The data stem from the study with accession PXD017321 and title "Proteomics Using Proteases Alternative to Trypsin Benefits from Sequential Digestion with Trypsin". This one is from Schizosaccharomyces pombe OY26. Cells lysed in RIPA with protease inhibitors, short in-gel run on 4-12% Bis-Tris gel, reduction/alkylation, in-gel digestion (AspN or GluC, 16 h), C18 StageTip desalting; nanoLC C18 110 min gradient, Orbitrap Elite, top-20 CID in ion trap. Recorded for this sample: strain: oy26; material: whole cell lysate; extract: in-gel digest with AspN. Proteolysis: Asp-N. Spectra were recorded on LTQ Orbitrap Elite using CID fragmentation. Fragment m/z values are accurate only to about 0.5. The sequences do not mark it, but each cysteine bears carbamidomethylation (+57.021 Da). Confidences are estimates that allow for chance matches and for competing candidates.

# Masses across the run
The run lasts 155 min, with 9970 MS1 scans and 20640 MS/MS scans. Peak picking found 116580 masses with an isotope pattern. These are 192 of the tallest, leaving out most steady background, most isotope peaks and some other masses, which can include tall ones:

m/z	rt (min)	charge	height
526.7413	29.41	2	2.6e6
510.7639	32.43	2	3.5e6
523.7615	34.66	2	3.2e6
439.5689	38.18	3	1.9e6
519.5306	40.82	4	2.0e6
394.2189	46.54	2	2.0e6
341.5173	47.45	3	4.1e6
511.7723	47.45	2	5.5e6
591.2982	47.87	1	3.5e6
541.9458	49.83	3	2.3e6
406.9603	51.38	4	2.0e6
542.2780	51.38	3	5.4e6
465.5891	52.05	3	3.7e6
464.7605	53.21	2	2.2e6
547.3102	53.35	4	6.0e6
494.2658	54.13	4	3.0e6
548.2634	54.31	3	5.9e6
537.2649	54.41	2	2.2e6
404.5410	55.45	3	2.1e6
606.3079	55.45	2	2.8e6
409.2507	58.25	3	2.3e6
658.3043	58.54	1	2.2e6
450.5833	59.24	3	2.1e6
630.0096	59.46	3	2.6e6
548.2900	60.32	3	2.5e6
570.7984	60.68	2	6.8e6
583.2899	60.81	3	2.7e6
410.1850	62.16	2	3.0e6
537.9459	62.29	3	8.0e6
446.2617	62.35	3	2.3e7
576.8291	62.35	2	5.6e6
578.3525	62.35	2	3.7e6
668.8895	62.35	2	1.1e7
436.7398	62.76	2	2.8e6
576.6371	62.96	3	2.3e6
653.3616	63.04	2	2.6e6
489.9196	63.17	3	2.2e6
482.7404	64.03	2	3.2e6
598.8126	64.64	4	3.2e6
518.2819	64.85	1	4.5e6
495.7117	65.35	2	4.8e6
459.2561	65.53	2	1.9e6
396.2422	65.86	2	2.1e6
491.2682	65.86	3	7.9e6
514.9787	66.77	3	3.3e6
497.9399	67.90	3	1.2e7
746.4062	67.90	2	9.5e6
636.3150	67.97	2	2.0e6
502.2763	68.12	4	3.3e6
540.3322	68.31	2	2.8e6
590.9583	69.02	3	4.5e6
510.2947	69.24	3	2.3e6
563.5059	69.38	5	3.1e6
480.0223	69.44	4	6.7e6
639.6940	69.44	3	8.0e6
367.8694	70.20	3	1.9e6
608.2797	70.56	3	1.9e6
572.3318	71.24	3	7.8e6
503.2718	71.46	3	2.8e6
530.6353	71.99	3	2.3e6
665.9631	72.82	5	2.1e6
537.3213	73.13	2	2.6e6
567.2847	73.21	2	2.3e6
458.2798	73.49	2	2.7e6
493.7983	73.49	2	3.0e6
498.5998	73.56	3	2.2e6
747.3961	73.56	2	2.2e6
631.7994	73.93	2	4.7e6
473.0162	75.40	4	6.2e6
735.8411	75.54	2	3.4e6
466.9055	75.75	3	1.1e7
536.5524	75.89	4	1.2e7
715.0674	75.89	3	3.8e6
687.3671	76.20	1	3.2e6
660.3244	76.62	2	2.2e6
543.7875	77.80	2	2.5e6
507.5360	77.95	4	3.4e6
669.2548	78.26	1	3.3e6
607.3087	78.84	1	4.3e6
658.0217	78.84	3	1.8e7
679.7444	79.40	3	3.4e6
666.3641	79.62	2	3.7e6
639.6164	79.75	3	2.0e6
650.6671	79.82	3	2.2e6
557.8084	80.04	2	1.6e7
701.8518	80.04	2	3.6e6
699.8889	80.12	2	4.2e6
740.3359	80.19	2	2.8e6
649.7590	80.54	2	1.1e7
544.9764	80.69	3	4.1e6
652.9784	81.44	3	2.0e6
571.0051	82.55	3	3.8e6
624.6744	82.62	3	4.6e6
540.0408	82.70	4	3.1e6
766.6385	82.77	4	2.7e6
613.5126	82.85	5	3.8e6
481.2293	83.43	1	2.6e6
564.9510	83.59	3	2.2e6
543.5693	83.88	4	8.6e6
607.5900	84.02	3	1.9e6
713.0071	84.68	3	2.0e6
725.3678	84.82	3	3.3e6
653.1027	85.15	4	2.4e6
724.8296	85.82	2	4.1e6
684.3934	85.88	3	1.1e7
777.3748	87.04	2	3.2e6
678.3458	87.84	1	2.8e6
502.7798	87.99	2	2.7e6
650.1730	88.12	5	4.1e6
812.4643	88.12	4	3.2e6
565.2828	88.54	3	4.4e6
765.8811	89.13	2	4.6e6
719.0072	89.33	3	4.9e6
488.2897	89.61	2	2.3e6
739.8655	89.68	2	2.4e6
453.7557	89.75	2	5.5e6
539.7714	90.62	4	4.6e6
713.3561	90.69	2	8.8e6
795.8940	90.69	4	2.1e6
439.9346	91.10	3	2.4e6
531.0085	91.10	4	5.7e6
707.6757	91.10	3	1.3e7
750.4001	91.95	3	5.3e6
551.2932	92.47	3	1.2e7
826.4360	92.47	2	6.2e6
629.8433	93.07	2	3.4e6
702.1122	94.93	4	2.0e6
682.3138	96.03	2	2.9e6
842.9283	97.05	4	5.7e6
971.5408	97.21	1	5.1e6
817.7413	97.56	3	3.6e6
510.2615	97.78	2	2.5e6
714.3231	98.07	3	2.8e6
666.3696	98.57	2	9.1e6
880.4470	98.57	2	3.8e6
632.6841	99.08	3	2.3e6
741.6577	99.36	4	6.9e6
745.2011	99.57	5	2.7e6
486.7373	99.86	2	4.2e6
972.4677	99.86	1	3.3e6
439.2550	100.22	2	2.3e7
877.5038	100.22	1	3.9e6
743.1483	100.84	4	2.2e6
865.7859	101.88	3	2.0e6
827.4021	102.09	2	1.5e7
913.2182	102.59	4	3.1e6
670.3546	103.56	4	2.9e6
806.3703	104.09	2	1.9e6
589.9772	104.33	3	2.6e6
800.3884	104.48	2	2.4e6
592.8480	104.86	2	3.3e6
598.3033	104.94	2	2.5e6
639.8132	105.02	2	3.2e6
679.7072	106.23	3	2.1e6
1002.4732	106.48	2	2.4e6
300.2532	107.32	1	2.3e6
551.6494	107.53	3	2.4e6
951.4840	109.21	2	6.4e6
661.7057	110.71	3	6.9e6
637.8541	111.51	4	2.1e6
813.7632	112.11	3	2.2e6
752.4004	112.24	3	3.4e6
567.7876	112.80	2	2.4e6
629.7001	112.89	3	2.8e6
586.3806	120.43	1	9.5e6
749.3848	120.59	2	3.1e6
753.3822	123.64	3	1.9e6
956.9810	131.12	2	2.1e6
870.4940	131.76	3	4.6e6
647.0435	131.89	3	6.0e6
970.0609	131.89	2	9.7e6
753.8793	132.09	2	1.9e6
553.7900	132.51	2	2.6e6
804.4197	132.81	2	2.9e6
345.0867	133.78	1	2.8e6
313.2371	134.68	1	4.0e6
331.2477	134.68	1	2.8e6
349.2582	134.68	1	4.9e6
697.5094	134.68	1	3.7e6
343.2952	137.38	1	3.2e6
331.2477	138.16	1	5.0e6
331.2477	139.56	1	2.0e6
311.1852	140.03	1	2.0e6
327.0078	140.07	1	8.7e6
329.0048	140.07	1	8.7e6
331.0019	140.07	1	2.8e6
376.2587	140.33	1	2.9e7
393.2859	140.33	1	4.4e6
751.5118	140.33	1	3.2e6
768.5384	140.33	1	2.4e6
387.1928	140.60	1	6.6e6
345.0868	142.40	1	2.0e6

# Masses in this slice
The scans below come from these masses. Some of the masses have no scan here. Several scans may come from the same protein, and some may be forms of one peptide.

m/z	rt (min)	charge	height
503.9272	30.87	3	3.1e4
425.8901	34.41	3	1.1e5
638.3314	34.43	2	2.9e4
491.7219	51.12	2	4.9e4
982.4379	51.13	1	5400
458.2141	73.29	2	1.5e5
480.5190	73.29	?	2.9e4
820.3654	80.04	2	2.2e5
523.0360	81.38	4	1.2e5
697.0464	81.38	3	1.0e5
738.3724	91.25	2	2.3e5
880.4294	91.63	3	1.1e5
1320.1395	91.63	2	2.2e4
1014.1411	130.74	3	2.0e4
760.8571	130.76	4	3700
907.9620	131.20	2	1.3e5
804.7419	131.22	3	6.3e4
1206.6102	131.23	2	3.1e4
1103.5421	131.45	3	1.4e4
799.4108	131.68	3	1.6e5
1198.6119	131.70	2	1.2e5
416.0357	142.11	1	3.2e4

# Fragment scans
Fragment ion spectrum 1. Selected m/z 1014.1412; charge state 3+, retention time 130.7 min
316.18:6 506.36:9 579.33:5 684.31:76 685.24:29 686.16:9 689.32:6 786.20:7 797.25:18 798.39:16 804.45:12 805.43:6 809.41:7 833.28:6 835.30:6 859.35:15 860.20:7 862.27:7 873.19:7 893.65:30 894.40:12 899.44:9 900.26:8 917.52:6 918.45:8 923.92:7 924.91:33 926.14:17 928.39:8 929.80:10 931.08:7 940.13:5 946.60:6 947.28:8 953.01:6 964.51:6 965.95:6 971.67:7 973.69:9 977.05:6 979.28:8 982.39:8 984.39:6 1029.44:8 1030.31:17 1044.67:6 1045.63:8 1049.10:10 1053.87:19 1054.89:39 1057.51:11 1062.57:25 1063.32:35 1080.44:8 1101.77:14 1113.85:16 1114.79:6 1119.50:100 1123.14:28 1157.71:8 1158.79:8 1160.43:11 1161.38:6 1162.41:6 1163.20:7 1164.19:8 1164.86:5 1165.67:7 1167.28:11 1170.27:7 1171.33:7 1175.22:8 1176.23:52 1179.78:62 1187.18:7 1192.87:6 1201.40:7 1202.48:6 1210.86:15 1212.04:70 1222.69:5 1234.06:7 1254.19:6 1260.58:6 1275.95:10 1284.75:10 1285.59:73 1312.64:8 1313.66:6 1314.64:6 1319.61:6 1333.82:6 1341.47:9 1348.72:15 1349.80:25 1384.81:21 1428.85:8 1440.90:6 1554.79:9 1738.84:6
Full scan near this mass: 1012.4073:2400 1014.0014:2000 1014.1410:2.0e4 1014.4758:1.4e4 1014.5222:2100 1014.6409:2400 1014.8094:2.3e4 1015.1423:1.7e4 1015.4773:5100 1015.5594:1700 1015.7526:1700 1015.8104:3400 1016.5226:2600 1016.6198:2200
Leading candidate: DASAQM[+15.9949]ALLQFMTCGLEKTMIPASIHC (almost certain, 99%)
From: Aconitase-ribosomal protein bL21m fusion protein (aco2, Q9P7D4)
Fragment ions: y19^2 = 1119.50, y6 = 684.31, y16^2 = 924.91, y6+i = 685.24, y18^2 = 1062.57, y7 = 797.25, b20-H2O^2 or b20-NH3^2 = 1113.85, y23^2 = 1348.72, y15^2 = 859.35, b8 = 804.45, y22^2 = 1284.75, b9-H2O or y23^3 = 899.44, y9 = 1029.44, y8 = 928.39, b10 = 1045.63, y10 = 1157.71, b9 = 917.52, y2 = 316.18, b8+i = 805.43, y10^2 = 579.33

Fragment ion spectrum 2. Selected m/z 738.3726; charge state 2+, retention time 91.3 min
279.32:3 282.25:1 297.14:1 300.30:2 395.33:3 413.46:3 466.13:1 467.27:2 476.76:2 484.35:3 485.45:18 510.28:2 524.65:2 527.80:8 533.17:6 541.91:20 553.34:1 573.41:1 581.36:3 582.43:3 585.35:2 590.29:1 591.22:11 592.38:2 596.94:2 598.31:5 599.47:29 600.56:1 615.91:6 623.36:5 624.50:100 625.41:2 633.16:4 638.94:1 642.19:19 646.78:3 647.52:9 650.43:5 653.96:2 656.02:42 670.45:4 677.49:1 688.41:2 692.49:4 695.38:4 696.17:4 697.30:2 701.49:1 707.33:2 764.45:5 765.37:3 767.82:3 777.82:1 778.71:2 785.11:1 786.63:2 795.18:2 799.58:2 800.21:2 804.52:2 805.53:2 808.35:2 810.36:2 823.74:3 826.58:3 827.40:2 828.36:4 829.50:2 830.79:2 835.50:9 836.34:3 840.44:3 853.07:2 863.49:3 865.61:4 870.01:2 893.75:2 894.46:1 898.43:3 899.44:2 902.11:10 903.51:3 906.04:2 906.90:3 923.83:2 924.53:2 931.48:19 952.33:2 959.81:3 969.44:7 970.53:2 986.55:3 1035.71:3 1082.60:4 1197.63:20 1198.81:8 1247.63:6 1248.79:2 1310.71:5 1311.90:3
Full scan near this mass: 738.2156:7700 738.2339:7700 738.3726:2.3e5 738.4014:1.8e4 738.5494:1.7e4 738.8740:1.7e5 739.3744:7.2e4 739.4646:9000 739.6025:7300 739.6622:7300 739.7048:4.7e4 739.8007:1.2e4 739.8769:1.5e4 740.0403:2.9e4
Leading candidate: DIPDSIANNKEIF (almost certain, 99%)
From: Aconitase-ribosomal protein bL21m fusion protein (aco2, Q9P7D4)
Fragment ions: y11^2 = 624.50, b12^2 = 656.02, b11^2 = 599.47, b11 = 1197.63, y8-NH3 = 931.48, y7 = 835.50, b11+i = 1198.81, y11 = 1247.63, y6 = 764.45, b6-H2O = 623.36, b12 = 1310.71, y5 = 650.43, y7+i = 836.34, y2 = 279.32, b12+i = 1311.90, y6+i = 765.37, y9 = 1035.71, b8 = 826.58, b8-H2O = 808.35, y11+i = 1248.79

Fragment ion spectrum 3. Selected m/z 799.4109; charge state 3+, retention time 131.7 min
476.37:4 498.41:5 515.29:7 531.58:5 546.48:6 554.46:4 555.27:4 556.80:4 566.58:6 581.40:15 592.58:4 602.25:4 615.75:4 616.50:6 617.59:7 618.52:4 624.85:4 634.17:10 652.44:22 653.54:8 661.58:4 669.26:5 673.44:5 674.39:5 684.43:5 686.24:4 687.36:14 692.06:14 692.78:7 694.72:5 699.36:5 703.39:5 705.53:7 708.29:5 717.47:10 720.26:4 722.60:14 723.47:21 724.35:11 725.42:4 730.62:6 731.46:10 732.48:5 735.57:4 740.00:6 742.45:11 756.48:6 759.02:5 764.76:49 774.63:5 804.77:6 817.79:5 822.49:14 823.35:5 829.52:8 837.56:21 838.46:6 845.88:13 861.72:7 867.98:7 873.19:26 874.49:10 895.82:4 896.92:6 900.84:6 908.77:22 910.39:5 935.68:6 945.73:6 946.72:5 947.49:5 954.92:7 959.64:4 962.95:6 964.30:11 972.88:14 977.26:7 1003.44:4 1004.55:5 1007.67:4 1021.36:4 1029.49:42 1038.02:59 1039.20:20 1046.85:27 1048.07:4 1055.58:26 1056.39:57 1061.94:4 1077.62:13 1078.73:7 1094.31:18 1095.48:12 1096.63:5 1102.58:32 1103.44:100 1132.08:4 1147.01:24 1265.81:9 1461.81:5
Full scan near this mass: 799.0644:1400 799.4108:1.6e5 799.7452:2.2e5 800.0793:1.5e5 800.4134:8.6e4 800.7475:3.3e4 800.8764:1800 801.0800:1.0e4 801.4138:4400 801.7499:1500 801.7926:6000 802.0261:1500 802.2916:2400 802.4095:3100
Leading candidate: DGNPSTMNFLTSPVIVAAKIFSS (almost certain, 99%)
From: Aconitase-ribosomal protein bL21m fusion protein (aco2, Q9P7D4)
Fragment ions: b20^2 = 1029.49, b21^2 = 1102.58, y20-H2O^2 = 1046.85, y20^2 = 1055.58, b17^2 = 873.19, b18^2 = 908.77, y6 = 652.44, y7 = 723.47, b16^2 = 837.56, y5 = 581.40, b19^2 = 972.88, y8 = 822.49, b14-H2O^2 = 722.60, b10 = 1077.62, y7+i = 724.35, b14^2 = 731.46, y6+i = 653.54, b10+i = 1078.73, y11^2 = 566.58, y9 = 935.68, b7 = 703.39, b14 = 1461.81, y8+i = 823.35

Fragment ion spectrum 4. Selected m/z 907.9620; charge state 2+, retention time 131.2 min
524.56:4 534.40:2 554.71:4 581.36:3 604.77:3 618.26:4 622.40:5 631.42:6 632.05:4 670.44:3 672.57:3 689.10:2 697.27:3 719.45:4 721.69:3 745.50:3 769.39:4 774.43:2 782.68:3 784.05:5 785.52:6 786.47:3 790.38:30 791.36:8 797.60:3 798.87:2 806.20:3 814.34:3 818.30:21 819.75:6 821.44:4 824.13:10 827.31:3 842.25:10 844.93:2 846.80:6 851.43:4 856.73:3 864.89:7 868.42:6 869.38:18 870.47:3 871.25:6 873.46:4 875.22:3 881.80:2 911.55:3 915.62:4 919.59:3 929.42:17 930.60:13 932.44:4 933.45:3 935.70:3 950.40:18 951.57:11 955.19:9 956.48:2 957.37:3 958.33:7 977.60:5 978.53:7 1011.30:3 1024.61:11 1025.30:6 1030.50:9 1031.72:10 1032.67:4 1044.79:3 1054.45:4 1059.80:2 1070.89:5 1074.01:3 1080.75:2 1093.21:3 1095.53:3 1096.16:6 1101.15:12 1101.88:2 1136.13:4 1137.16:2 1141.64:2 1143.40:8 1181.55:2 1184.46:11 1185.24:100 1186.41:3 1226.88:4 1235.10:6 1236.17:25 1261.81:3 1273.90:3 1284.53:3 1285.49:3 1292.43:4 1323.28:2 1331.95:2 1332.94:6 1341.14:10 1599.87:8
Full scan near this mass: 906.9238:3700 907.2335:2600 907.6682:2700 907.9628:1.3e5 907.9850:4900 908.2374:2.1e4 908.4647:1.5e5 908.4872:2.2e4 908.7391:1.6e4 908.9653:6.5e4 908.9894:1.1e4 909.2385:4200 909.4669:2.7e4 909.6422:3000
Leading candidate: DINLSELTPSLNGPFTP (highly likely, 90%)
From: Aconitase-ribosomal protein bL21m fusion protein (aco2, Q9P7D4)
Fragment ions: b8-NH3 = 869.38, y9 = 929.42, y10 = 1030.50, b7 = 785.52, b8-H2O = 868.42, b8-NH3+i = 870.47, y8-H2O = 814.34, b7+i = 786.47, y7 = 745.50

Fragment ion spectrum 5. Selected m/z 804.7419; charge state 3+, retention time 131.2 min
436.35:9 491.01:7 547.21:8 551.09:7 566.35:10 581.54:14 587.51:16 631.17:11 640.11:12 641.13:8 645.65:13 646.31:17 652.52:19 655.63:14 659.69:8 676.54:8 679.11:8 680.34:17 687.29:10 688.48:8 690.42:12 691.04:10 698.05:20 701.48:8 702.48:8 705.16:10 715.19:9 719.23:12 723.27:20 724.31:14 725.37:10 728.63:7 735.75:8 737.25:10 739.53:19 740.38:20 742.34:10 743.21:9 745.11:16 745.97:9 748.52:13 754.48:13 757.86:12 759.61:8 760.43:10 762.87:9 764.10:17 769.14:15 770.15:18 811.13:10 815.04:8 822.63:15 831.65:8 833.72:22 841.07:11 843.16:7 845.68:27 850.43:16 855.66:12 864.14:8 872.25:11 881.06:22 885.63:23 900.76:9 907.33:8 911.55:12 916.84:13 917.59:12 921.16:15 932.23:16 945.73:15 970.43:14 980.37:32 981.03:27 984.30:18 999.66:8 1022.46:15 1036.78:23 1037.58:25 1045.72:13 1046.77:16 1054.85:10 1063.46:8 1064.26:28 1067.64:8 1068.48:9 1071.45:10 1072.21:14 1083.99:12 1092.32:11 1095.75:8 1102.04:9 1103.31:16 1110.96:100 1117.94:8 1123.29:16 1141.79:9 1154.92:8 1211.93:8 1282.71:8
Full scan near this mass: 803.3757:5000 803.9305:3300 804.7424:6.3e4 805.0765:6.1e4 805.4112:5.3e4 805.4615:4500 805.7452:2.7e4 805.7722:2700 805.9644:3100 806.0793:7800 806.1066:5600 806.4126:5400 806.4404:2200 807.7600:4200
Against scan 3, the neutral mass is about 15.99 Da heavier. Shared peaks include scan 3's y5, y6, y7, y8 and y11^2. Moved by the same mass, divided by the ion's charge: that scan's b7 to 719.23, b14^2 to 739.53, b16^2 to 845.68, b17^2 to 881.06, b21^2 to 1110.96.
Leading candidate: DGNPSTM[+15.9949]NFLTSPVIVAAKIFSS (almost certain, 99%)
From: Aconitase-ribosomal protein bL21m fusion protein (aco2, Q9P7D4)
Fragment ions: b21^2 = 1110.96, b9 = 980.37, b16^2 = 845.68, b17^2 = 881.06, y7 = 723.27, y6 = 652.52, b14^2 = 739.53, y17^2 = 921.16, y8 = 822.63, y5 = 581.54, b7 = 719.23, y11^2 = 566.35

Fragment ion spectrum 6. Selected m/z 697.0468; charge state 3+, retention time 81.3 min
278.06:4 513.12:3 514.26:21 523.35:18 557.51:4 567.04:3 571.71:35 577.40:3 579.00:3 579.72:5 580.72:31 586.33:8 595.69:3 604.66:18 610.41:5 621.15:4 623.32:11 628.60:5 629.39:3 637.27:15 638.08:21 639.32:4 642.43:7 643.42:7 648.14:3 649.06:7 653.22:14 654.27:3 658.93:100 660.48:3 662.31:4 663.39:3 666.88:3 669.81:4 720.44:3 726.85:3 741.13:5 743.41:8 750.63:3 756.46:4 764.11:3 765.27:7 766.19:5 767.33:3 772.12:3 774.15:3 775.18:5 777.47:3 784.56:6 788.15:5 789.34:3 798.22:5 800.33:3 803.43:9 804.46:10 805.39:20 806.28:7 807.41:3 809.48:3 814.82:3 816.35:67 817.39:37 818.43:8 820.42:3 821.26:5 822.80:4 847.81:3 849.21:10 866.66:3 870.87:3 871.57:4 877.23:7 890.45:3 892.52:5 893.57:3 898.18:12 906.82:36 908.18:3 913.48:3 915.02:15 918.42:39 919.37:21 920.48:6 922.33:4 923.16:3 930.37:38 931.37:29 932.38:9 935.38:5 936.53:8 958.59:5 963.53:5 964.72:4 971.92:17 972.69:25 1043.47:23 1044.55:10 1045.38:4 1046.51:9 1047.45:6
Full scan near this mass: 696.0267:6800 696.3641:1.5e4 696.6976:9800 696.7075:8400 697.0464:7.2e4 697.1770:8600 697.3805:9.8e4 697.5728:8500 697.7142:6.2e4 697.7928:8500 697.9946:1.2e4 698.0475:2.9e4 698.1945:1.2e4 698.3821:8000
Leading candidate: DIRGSLYLKLNPDRVAMQ (almost certain, 99%)
From: Aconitase-ribosomal protein bL21m fusion protein (aco2, Q9P7D4)
Fragment ions: y17^3 = 658.93, y7 = 816.35, b8 = 918.42, y8 = 930.37, y7+i = 817.39, b16^2 = 906.82, b10^2 = 580.72, y8+i = 931.37, y9 = 1043.47, b8+i = 919.37, b7 = 805.39, b16^3 = 604.66, b17^2 = 971.92, b11^2 = 637.27, y9+i = 1044.55, b9 = 1046.51, y10^2 or y5-H2O = 586.33, b7+i = 806.28, b9+i = 1047.45, y2 = 278.06

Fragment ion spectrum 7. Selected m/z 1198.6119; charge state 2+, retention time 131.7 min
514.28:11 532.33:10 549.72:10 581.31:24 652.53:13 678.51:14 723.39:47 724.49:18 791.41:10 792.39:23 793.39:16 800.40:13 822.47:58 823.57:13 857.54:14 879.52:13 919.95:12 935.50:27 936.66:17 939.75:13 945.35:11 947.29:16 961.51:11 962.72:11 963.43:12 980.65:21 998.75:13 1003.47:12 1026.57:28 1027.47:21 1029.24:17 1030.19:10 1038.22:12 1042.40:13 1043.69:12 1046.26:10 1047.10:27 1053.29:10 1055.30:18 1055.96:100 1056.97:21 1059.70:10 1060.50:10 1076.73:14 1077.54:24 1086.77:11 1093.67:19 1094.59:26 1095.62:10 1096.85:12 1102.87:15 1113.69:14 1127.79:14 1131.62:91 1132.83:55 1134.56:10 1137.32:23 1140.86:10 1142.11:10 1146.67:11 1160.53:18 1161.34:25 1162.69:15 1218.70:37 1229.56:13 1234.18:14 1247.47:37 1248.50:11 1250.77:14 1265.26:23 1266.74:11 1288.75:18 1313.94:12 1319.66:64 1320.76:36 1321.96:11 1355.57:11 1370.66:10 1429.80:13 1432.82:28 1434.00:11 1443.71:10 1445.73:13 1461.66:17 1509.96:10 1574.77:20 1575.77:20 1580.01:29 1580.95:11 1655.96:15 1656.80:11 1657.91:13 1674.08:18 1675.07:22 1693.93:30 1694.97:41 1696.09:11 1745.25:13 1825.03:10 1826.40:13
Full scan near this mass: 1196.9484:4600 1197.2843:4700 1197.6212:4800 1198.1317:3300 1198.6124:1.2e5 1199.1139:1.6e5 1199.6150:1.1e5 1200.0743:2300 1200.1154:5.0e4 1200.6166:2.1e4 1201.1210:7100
Same neutral mass as scan 3, at another charge and at about the same time. The peaks in common include scan 3's b10, b14, y5, y7, y8, y9 and y20^2.
Leading candidate: DGNPSTMNFLTSPVIVAAKIFSS (almost certain, 99%)
From: Aconitase-ribosomal protein bL21m fusion protein (aco2, Q9P7D4)
Fragment ions: y20^2 = 1055.96, y11 = 1131.62, y13 = 1319.66, y8 = 822.47, y7 = 723.39, b12-H2O = 1247.47, y12 = 1218.70, y13+i = 1320.76, y16 = 1693.93, y15 = 1580.01, y14 = 1432.82, y9 = 935.50, b10 = 1077.54, y5 = 581.31, b15+i = 1575.77, b15 = 1574.77, b11-H2O = 1160.53, y7+i = 724.49, b14 = 1461.66, y9+i = 936.66, b9-NH3 = 947.29, y11-H2O = 1113.69, y8+i = 823.57, y14+i = 1434.00, y15+i = 1580.95, b14-H2O = 1443.71, y17 = 1825.03

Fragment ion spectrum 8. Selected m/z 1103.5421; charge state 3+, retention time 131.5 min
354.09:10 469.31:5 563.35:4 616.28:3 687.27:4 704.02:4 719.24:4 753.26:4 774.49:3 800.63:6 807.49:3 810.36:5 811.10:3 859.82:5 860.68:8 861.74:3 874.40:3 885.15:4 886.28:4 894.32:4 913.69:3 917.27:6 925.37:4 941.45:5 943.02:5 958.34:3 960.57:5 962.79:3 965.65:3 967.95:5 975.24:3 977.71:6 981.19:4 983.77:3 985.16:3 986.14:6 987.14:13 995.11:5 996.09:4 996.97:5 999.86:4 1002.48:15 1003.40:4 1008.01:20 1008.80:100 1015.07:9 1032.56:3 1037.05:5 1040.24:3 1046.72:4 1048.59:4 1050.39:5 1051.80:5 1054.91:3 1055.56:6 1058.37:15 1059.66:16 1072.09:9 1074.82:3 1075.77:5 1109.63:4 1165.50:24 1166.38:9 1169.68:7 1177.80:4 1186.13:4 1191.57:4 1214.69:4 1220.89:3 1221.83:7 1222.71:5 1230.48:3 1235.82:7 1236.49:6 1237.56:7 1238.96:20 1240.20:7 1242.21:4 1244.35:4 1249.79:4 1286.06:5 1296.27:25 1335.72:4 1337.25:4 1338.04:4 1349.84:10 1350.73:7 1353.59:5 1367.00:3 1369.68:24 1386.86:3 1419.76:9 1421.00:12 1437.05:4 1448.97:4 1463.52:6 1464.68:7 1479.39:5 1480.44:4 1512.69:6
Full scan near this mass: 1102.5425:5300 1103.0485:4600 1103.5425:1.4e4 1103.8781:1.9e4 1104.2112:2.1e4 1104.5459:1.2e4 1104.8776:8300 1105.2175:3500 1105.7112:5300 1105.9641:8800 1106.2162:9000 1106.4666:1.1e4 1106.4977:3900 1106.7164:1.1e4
Leading candidate: DGNPSTM[+15.9949]NFLTSPVIVAAKIFSSDLAFDPTH (almost certain, 99%)
From: Aconitase-ribosomal protein bL21m fusion protein (aco2, Q9P7D4)
Fragment ions: y22^2 = 1165.50, y25^2 = 1369.68, y23^2 = 1238.96, y30-H2O^3 or y30-NH3^3 = 1059.66, y9 = 1002.48, y20^2 = 1058.37, b27^2 = 1421.00, y3 = 354.09, y12 = 1349.84, y26^2 = 1419.76, y12+i = 1350.73, y11 = 1236.49, y4 = 469.31, b7 = 719.24, y9+i = 1003.40, y6 = 687.27, y5 = 616.28

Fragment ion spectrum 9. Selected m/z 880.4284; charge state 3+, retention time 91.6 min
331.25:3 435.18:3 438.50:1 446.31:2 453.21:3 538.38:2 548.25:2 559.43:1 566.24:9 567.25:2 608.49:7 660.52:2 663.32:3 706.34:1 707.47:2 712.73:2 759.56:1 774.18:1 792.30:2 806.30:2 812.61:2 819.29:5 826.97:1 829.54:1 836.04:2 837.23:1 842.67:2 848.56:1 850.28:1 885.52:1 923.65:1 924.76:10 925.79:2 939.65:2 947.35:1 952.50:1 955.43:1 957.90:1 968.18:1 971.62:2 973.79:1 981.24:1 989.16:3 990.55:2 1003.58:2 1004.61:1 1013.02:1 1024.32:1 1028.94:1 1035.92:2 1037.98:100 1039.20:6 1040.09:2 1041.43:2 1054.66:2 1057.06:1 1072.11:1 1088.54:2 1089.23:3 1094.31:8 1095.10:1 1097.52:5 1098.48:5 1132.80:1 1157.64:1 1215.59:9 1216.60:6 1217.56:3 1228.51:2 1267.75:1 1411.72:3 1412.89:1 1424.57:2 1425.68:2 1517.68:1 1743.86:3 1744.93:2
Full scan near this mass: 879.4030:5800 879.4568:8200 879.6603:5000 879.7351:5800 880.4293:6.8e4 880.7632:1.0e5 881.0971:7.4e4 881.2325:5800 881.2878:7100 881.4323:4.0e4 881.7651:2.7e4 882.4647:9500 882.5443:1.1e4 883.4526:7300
Leading candidate: DSSYIPEPNPQPVPETEVTIDPKS (almost certain, 99%)
From: Aconitase-ribosomal protein bL21m fusion protein (aco2, Q9P7D4)
Fragment ions: y19^2 = 1037.98, y17^2 = 924.76, b5 = 566.24, y11 = 1215.59, y20^2 = 1094.31, y11^2 = 608.49, y11+i = 1216.60, y15^2 = 819.29, b20^2 = 1097.52, y18^2 = 989.16, y13 = 1411.72, b4-H2O = 435.18, y3 = 331.25, b4 = 453.21, b18^2 = 990.55, b13 = 1424.57, y4 = 446.31, b13+i = 1425.68, b5+i = 567.25, b20-H2O^2 = 1088.54, b9 = 1003.58, b9+i = 1004.61, y13+i = 1412.89

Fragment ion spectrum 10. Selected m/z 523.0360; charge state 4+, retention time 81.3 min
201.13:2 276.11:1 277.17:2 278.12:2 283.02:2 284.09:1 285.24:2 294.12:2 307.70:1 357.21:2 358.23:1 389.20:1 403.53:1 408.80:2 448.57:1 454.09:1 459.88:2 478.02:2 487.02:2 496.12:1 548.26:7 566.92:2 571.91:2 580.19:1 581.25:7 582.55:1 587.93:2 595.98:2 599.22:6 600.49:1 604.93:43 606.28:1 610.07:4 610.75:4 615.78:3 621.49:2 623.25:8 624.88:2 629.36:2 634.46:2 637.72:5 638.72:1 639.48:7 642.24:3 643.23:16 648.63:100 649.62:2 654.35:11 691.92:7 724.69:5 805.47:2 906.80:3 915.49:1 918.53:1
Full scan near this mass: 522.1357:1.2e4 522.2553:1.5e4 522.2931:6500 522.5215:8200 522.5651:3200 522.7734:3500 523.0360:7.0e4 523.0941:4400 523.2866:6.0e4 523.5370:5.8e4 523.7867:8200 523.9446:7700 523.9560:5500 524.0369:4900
Same neutral mass as scan 6, at another charge and at about the same time. Recurring here: scan 6's b16^2, b16^3 and y2.
Leading candidate: DIRGSLYLKLNPDRVAMQ (almost certain, 99%)
From: Aconitase-ribosomal protein bL21m fusion protein (aco2, Q9P7D4)
Fragment ions: b17^3 = 648.63, b16^3 = 604.93, y11^2 = 643.23, y12^2 = 724.69, b16^2 = 906.80, b6 = 642.24, y2 = 278.12, y7^2 = 408.80, b8^2 = 459.88

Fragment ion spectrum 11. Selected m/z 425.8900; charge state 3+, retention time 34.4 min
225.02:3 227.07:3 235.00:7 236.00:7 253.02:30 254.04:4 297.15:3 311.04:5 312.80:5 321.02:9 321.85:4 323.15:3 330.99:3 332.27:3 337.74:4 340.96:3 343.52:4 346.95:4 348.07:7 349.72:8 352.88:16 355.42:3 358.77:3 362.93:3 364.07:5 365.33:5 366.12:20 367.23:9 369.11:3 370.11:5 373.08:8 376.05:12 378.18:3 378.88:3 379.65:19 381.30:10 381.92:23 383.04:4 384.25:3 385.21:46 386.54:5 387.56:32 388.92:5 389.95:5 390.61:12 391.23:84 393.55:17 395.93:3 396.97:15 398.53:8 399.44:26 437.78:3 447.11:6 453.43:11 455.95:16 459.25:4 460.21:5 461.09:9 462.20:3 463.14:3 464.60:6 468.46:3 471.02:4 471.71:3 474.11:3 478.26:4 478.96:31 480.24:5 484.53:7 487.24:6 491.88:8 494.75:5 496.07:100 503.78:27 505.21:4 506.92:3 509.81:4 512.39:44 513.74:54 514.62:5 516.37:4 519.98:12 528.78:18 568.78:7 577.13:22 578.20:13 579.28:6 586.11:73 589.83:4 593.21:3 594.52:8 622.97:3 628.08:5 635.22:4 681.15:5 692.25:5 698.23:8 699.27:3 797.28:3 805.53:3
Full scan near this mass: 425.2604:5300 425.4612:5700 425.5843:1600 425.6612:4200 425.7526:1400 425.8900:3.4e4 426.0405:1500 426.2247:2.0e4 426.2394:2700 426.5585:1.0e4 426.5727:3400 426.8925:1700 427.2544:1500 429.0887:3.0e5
Leading candidate: DHLIVGHRGANS (almost certain, 99%)
From: Aconitase-ribosomal protein bL21m fusion protein (aco2, Q9P7D4)
Fragment ions: b11^2 = 586.11, y10^2 = 512.39, y11^3 = 387.56, b2 = 253.02, y8^2 = 399.44, b3 = 366.12, b10^2 = 528.78, y9^2 or b8-H2O^2 = 455.95, b10^3 = 352.88, y6^2 = 321.02, b4-H2O = 461.09, y7 = 698.23, b6 = 635.22, y8 = 797.28, b4-H2O+i = 462.20, a2 = 225.02, y7+i = 699.27

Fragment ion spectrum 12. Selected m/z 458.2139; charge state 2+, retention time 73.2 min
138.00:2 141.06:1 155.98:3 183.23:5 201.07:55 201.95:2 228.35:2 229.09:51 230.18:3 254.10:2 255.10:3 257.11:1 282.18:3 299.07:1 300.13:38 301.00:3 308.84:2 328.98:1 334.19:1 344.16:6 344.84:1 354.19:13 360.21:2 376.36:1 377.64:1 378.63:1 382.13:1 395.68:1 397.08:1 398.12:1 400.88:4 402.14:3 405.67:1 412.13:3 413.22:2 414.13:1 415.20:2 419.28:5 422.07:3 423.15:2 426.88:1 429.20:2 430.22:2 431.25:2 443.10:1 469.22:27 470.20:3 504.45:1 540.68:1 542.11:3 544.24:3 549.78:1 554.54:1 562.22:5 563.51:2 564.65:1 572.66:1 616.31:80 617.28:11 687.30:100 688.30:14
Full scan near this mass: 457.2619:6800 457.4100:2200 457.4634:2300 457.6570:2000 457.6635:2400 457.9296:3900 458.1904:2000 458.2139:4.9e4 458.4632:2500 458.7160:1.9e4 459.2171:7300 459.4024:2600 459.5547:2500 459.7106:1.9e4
Compared with scan 8, this peptide measures about 2393.19 Da lighter. Shared peaks include scan 8's y3, y4, y5 and y6.
Leading candidate: DLAFDPTH (almost certain, 99%)
From: Aconitase-ribosomal protein bL21m fusion protein (aco2, Q9P7D4)
Fragment ions: y6 = 687.30, y5 = 616.31, a2 = 201.07, b2 = 229.09, b3 = 300.13, y4 = 469.22, y6+i = 688.30, y3 = 354.19, y5+i = 617.28, y6^2 = 344.16, a4 = 419.28, b5 = 562.22, y7^2 = 400.88, y4+i = 470.20, b3-H2O = 282.18, b5-H2O = 544.24, y1 = 155.98, b4-NH3 = 430.22, b4-H2O = 429.20

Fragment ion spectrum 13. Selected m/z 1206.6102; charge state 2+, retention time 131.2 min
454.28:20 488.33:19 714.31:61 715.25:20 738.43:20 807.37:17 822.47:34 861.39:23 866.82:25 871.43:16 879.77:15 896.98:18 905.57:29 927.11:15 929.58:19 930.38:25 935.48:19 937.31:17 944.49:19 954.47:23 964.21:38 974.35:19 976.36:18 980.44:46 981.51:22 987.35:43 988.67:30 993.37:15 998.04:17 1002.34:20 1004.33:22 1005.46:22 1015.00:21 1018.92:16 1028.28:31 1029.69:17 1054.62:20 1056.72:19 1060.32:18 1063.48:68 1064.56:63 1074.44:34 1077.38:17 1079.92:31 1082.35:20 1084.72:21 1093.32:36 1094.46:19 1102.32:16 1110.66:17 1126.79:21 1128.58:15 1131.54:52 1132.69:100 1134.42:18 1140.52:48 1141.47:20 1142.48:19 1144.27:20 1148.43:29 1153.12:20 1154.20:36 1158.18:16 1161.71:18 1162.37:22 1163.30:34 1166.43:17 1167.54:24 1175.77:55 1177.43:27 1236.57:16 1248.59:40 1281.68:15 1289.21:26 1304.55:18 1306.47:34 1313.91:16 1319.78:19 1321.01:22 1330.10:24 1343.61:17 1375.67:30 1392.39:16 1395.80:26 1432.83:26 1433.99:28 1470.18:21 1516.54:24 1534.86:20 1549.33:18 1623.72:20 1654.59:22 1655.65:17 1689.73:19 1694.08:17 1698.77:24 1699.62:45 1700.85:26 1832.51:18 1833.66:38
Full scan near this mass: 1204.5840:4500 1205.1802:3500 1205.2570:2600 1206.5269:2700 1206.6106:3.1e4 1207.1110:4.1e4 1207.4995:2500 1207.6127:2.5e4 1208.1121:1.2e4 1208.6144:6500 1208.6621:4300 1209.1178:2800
Relative to scan 3, the neutral mass is about 15.99 Da heavier. The peaks in common include scan 3's y8 and y9. Shifted by that mass, divided by the ion's charge: scan 3's b10 to 1093.32, y20^2 to 1063.48.
Leading candidate: DGNPSTM[+15.9949]NFLTSPVIVAAKIFSS (almost certain, 99%)
From: Aconitase-ribosomal protein bL21m fusion protein (aco2, Q9P7D4)
Fragment ions: y20^2 = 1063.48, y11 = 1131.54, b9 = 980.44, b22^2 = 1154.20, b10 = 1093.32, y8 = 822.47, y14+i = 1433.99, b11-NH3 = 1177.43, y14 = 1432.83, b9+i = 981.51, y19^2 = 1015.00, y13 = 1319.78, b10+i = 1094.46, b16 = 1689.73, y9 = 935.48, y16 = 1694.08, b12 = 1281.68

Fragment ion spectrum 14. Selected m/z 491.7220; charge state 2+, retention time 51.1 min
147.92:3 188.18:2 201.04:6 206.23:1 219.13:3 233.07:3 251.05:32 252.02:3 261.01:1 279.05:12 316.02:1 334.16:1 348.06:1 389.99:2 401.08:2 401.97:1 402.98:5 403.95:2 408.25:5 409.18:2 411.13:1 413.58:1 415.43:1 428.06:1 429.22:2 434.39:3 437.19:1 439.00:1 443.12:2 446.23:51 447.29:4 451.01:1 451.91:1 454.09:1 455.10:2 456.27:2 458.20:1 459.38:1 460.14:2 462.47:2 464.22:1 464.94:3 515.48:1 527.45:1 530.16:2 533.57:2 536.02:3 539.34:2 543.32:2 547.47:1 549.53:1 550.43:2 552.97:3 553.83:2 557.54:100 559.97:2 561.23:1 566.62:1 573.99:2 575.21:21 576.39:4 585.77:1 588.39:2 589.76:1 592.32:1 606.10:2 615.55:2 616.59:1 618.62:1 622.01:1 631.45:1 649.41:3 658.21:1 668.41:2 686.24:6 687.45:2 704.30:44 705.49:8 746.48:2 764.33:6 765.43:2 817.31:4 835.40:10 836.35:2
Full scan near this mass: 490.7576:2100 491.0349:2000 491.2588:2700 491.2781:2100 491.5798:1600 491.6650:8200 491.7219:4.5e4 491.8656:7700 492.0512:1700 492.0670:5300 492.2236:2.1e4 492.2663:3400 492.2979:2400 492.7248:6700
Leading candidate: DYEKIDAE (almost certain, 99%)
From: Aconitase-ribosomal protein bL21m fusion protein (aco2, Q9P7D4)
Fragment ions: y6 = 704.30, a2 = 251.05, y5 = 575.21, b2 = 279.05, b7 = 835.40, y6+i = 705.49, y6-H2O = 686.24, b6 = 764.33, y2-H2O = 201.04, b3 = 408.25, b7-H2O = 817.31, y5+i = 576.39, y2 = 219.13, y1 = 147.92, b5 = 649.41, y7^2 = 434.39, b3-H2O = 389.99, y4-H2O = 429.22, b6+i = 765.43, b7+i = 836.35, b3+i = 409.18

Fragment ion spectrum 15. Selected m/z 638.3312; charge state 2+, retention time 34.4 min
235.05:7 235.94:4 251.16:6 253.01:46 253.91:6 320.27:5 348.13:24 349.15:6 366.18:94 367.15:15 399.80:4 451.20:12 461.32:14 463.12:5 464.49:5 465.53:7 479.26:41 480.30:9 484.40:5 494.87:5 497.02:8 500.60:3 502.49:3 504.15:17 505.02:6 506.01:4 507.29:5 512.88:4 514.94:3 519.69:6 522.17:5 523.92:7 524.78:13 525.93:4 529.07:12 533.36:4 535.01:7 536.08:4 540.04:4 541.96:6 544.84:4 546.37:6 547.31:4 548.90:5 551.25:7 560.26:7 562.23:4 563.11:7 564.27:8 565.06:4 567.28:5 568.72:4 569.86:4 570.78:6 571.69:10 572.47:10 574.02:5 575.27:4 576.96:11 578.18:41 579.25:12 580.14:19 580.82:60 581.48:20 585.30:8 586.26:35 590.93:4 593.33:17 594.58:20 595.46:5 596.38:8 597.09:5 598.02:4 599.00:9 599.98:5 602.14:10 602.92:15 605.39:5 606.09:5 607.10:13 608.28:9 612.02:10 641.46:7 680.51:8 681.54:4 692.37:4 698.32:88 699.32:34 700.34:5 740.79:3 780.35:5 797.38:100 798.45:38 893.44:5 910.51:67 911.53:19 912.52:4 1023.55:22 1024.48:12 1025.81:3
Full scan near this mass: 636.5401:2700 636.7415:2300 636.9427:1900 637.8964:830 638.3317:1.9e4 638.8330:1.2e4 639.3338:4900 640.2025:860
The same neutral mass as scan 11, at another charge and at about the same time. Recurring here: scan 11's b2, b3, b11^2, y7 and y8.
Leading candidate: DHLIVGHRGANS (almost certain, 99%)
From: Aconitase-ribosomal protein bL21m fusion protein (aco2, Q9P7D4)
Fragment ions: y8 = 797.38, b3 = 366.18, y7 = 698.32, y9 = 910.51, y11^2 = 580.82, b2 = 253.01, b4 = 479.26, b5 = 578.18, y8+i = 798.45, b11^2 = 586.26, y7+i = 699.32, y4 or b3-H2O = 348.13, y10 = 1023.55, y9+i = 911.53, y5 = 504.15, b3+i = 367.15, b4-H2O = 461.32, a4 = 451.20, y10+i = 1024.48, b5+i = 579.25, b4+i = 480.30, b5-H2O = 560.26, b2-H2O = 235.05, y5+i = 505.02, y9-NH3 = 893.44, y8-NH3 = 780.35

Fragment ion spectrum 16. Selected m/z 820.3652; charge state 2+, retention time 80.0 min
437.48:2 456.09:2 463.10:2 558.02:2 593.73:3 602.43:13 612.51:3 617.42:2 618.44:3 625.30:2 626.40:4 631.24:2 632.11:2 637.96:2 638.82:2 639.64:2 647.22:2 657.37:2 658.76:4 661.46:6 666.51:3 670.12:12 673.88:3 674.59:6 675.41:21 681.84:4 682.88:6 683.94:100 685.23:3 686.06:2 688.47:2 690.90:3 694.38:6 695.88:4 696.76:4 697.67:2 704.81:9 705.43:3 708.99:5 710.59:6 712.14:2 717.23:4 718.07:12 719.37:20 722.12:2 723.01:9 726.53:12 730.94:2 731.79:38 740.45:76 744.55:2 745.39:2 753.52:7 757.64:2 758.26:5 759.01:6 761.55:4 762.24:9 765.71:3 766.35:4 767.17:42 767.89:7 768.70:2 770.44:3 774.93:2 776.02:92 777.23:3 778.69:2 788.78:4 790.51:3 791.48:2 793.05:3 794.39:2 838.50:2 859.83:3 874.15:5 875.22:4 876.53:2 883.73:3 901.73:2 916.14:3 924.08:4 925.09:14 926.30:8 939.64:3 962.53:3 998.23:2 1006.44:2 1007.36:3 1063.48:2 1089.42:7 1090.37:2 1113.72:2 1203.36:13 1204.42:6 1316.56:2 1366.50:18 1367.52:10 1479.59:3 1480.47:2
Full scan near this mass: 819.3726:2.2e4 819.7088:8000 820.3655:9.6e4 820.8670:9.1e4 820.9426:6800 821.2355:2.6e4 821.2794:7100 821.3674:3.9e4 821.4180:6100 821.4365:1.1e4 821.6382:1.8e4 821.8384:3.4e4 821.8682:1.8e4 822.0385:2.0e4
Leading candidate: DAASEVHSEYNYLAA (almost certain, 99%)
From: Aconitase-ribosomal protein bL21m fusion protein (aco2, Q9P7D4)
Fragment ions: b12^2 = 683.94, b14^2 = 776.02, b13^2 = 740.45, b12 = 1366.50, b11 = 1203.36, b11^2 = 602.43, b12+i = 1367.52, b10 = 1089.42, b11+i = 1204.42, b13 = 1479.59, b13+i = 1480.47, b10+i = 1090.37

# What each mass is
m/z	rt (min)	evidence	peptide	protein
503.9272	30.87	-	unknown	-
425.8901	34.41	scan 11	DHLIVGHRGANS	aco2
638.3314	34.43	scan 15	DHLIVGHRGANS	aco2
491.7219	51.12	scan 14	DYEKIDAE	aco2
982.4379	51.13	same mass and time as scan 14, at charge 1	DYEKIDAE	aco2
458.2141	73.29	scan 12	DLAFDPTH	aco2
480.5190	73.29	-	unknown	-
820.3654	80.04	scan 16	DAASEVHSEYNYLAA	aco2
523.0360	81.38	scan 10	DIRGSLYLKLNPDRVAMQ	aco2
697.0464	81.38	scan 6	DIRGSLYLKLNPDRVAMQ	aco2
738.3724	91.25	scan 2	DIPDSIANNKEIF	aco2
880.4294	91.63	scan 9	DSSYIPEPNPQPVPETEVTIDPKS	aco2
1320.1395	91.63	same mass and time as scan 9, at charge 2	DSSYIPEPNPQPVPETEVTIDPKS	aco2
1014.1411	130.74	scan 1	DASAQM[+15.9949]ALLQFMTCGLEKTMIPASIHC	aco2
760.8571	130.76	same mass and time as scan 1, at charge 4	DASAQM[+15.9949]ALLQFMTCGLEKTMIPASIHC	aco2
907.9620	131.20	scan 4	DINLSELTPSLNGPFTP	aco2
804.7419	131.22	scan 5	DGNPSTM[+15.9949]NFLTSPVIVAAKIFSS	aco2
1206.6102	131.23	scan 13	DGNPSTM[+15.9949]NFLTSPVIVAAKIFSS	aco2
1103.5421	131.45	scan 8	DGNPSTM[+15.9949]NFLTSPVIVAAKIFSSDLAFDPTH	aco2
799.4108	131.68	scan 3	DGNPSTMNFLTSPVIVAAKIFSS	aco2
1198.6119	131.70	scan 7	DGNPSTMNFLTSPVIVAAKIFSS	aco2
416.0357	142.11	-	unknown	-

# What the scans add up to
- Scans 1, 2, 3, 4, 5, 6, 7, 8, 9, 10, 11, 12, 13, 14, 15 and 16: 11 peptides of Aconitase-ribosomal protein bL21m fusion protein (aco2, Q9P7D4). These scans cover residues 88-157, 323-337, 348-364, 491-521, 551-574 and 724-731 of its 918 residues.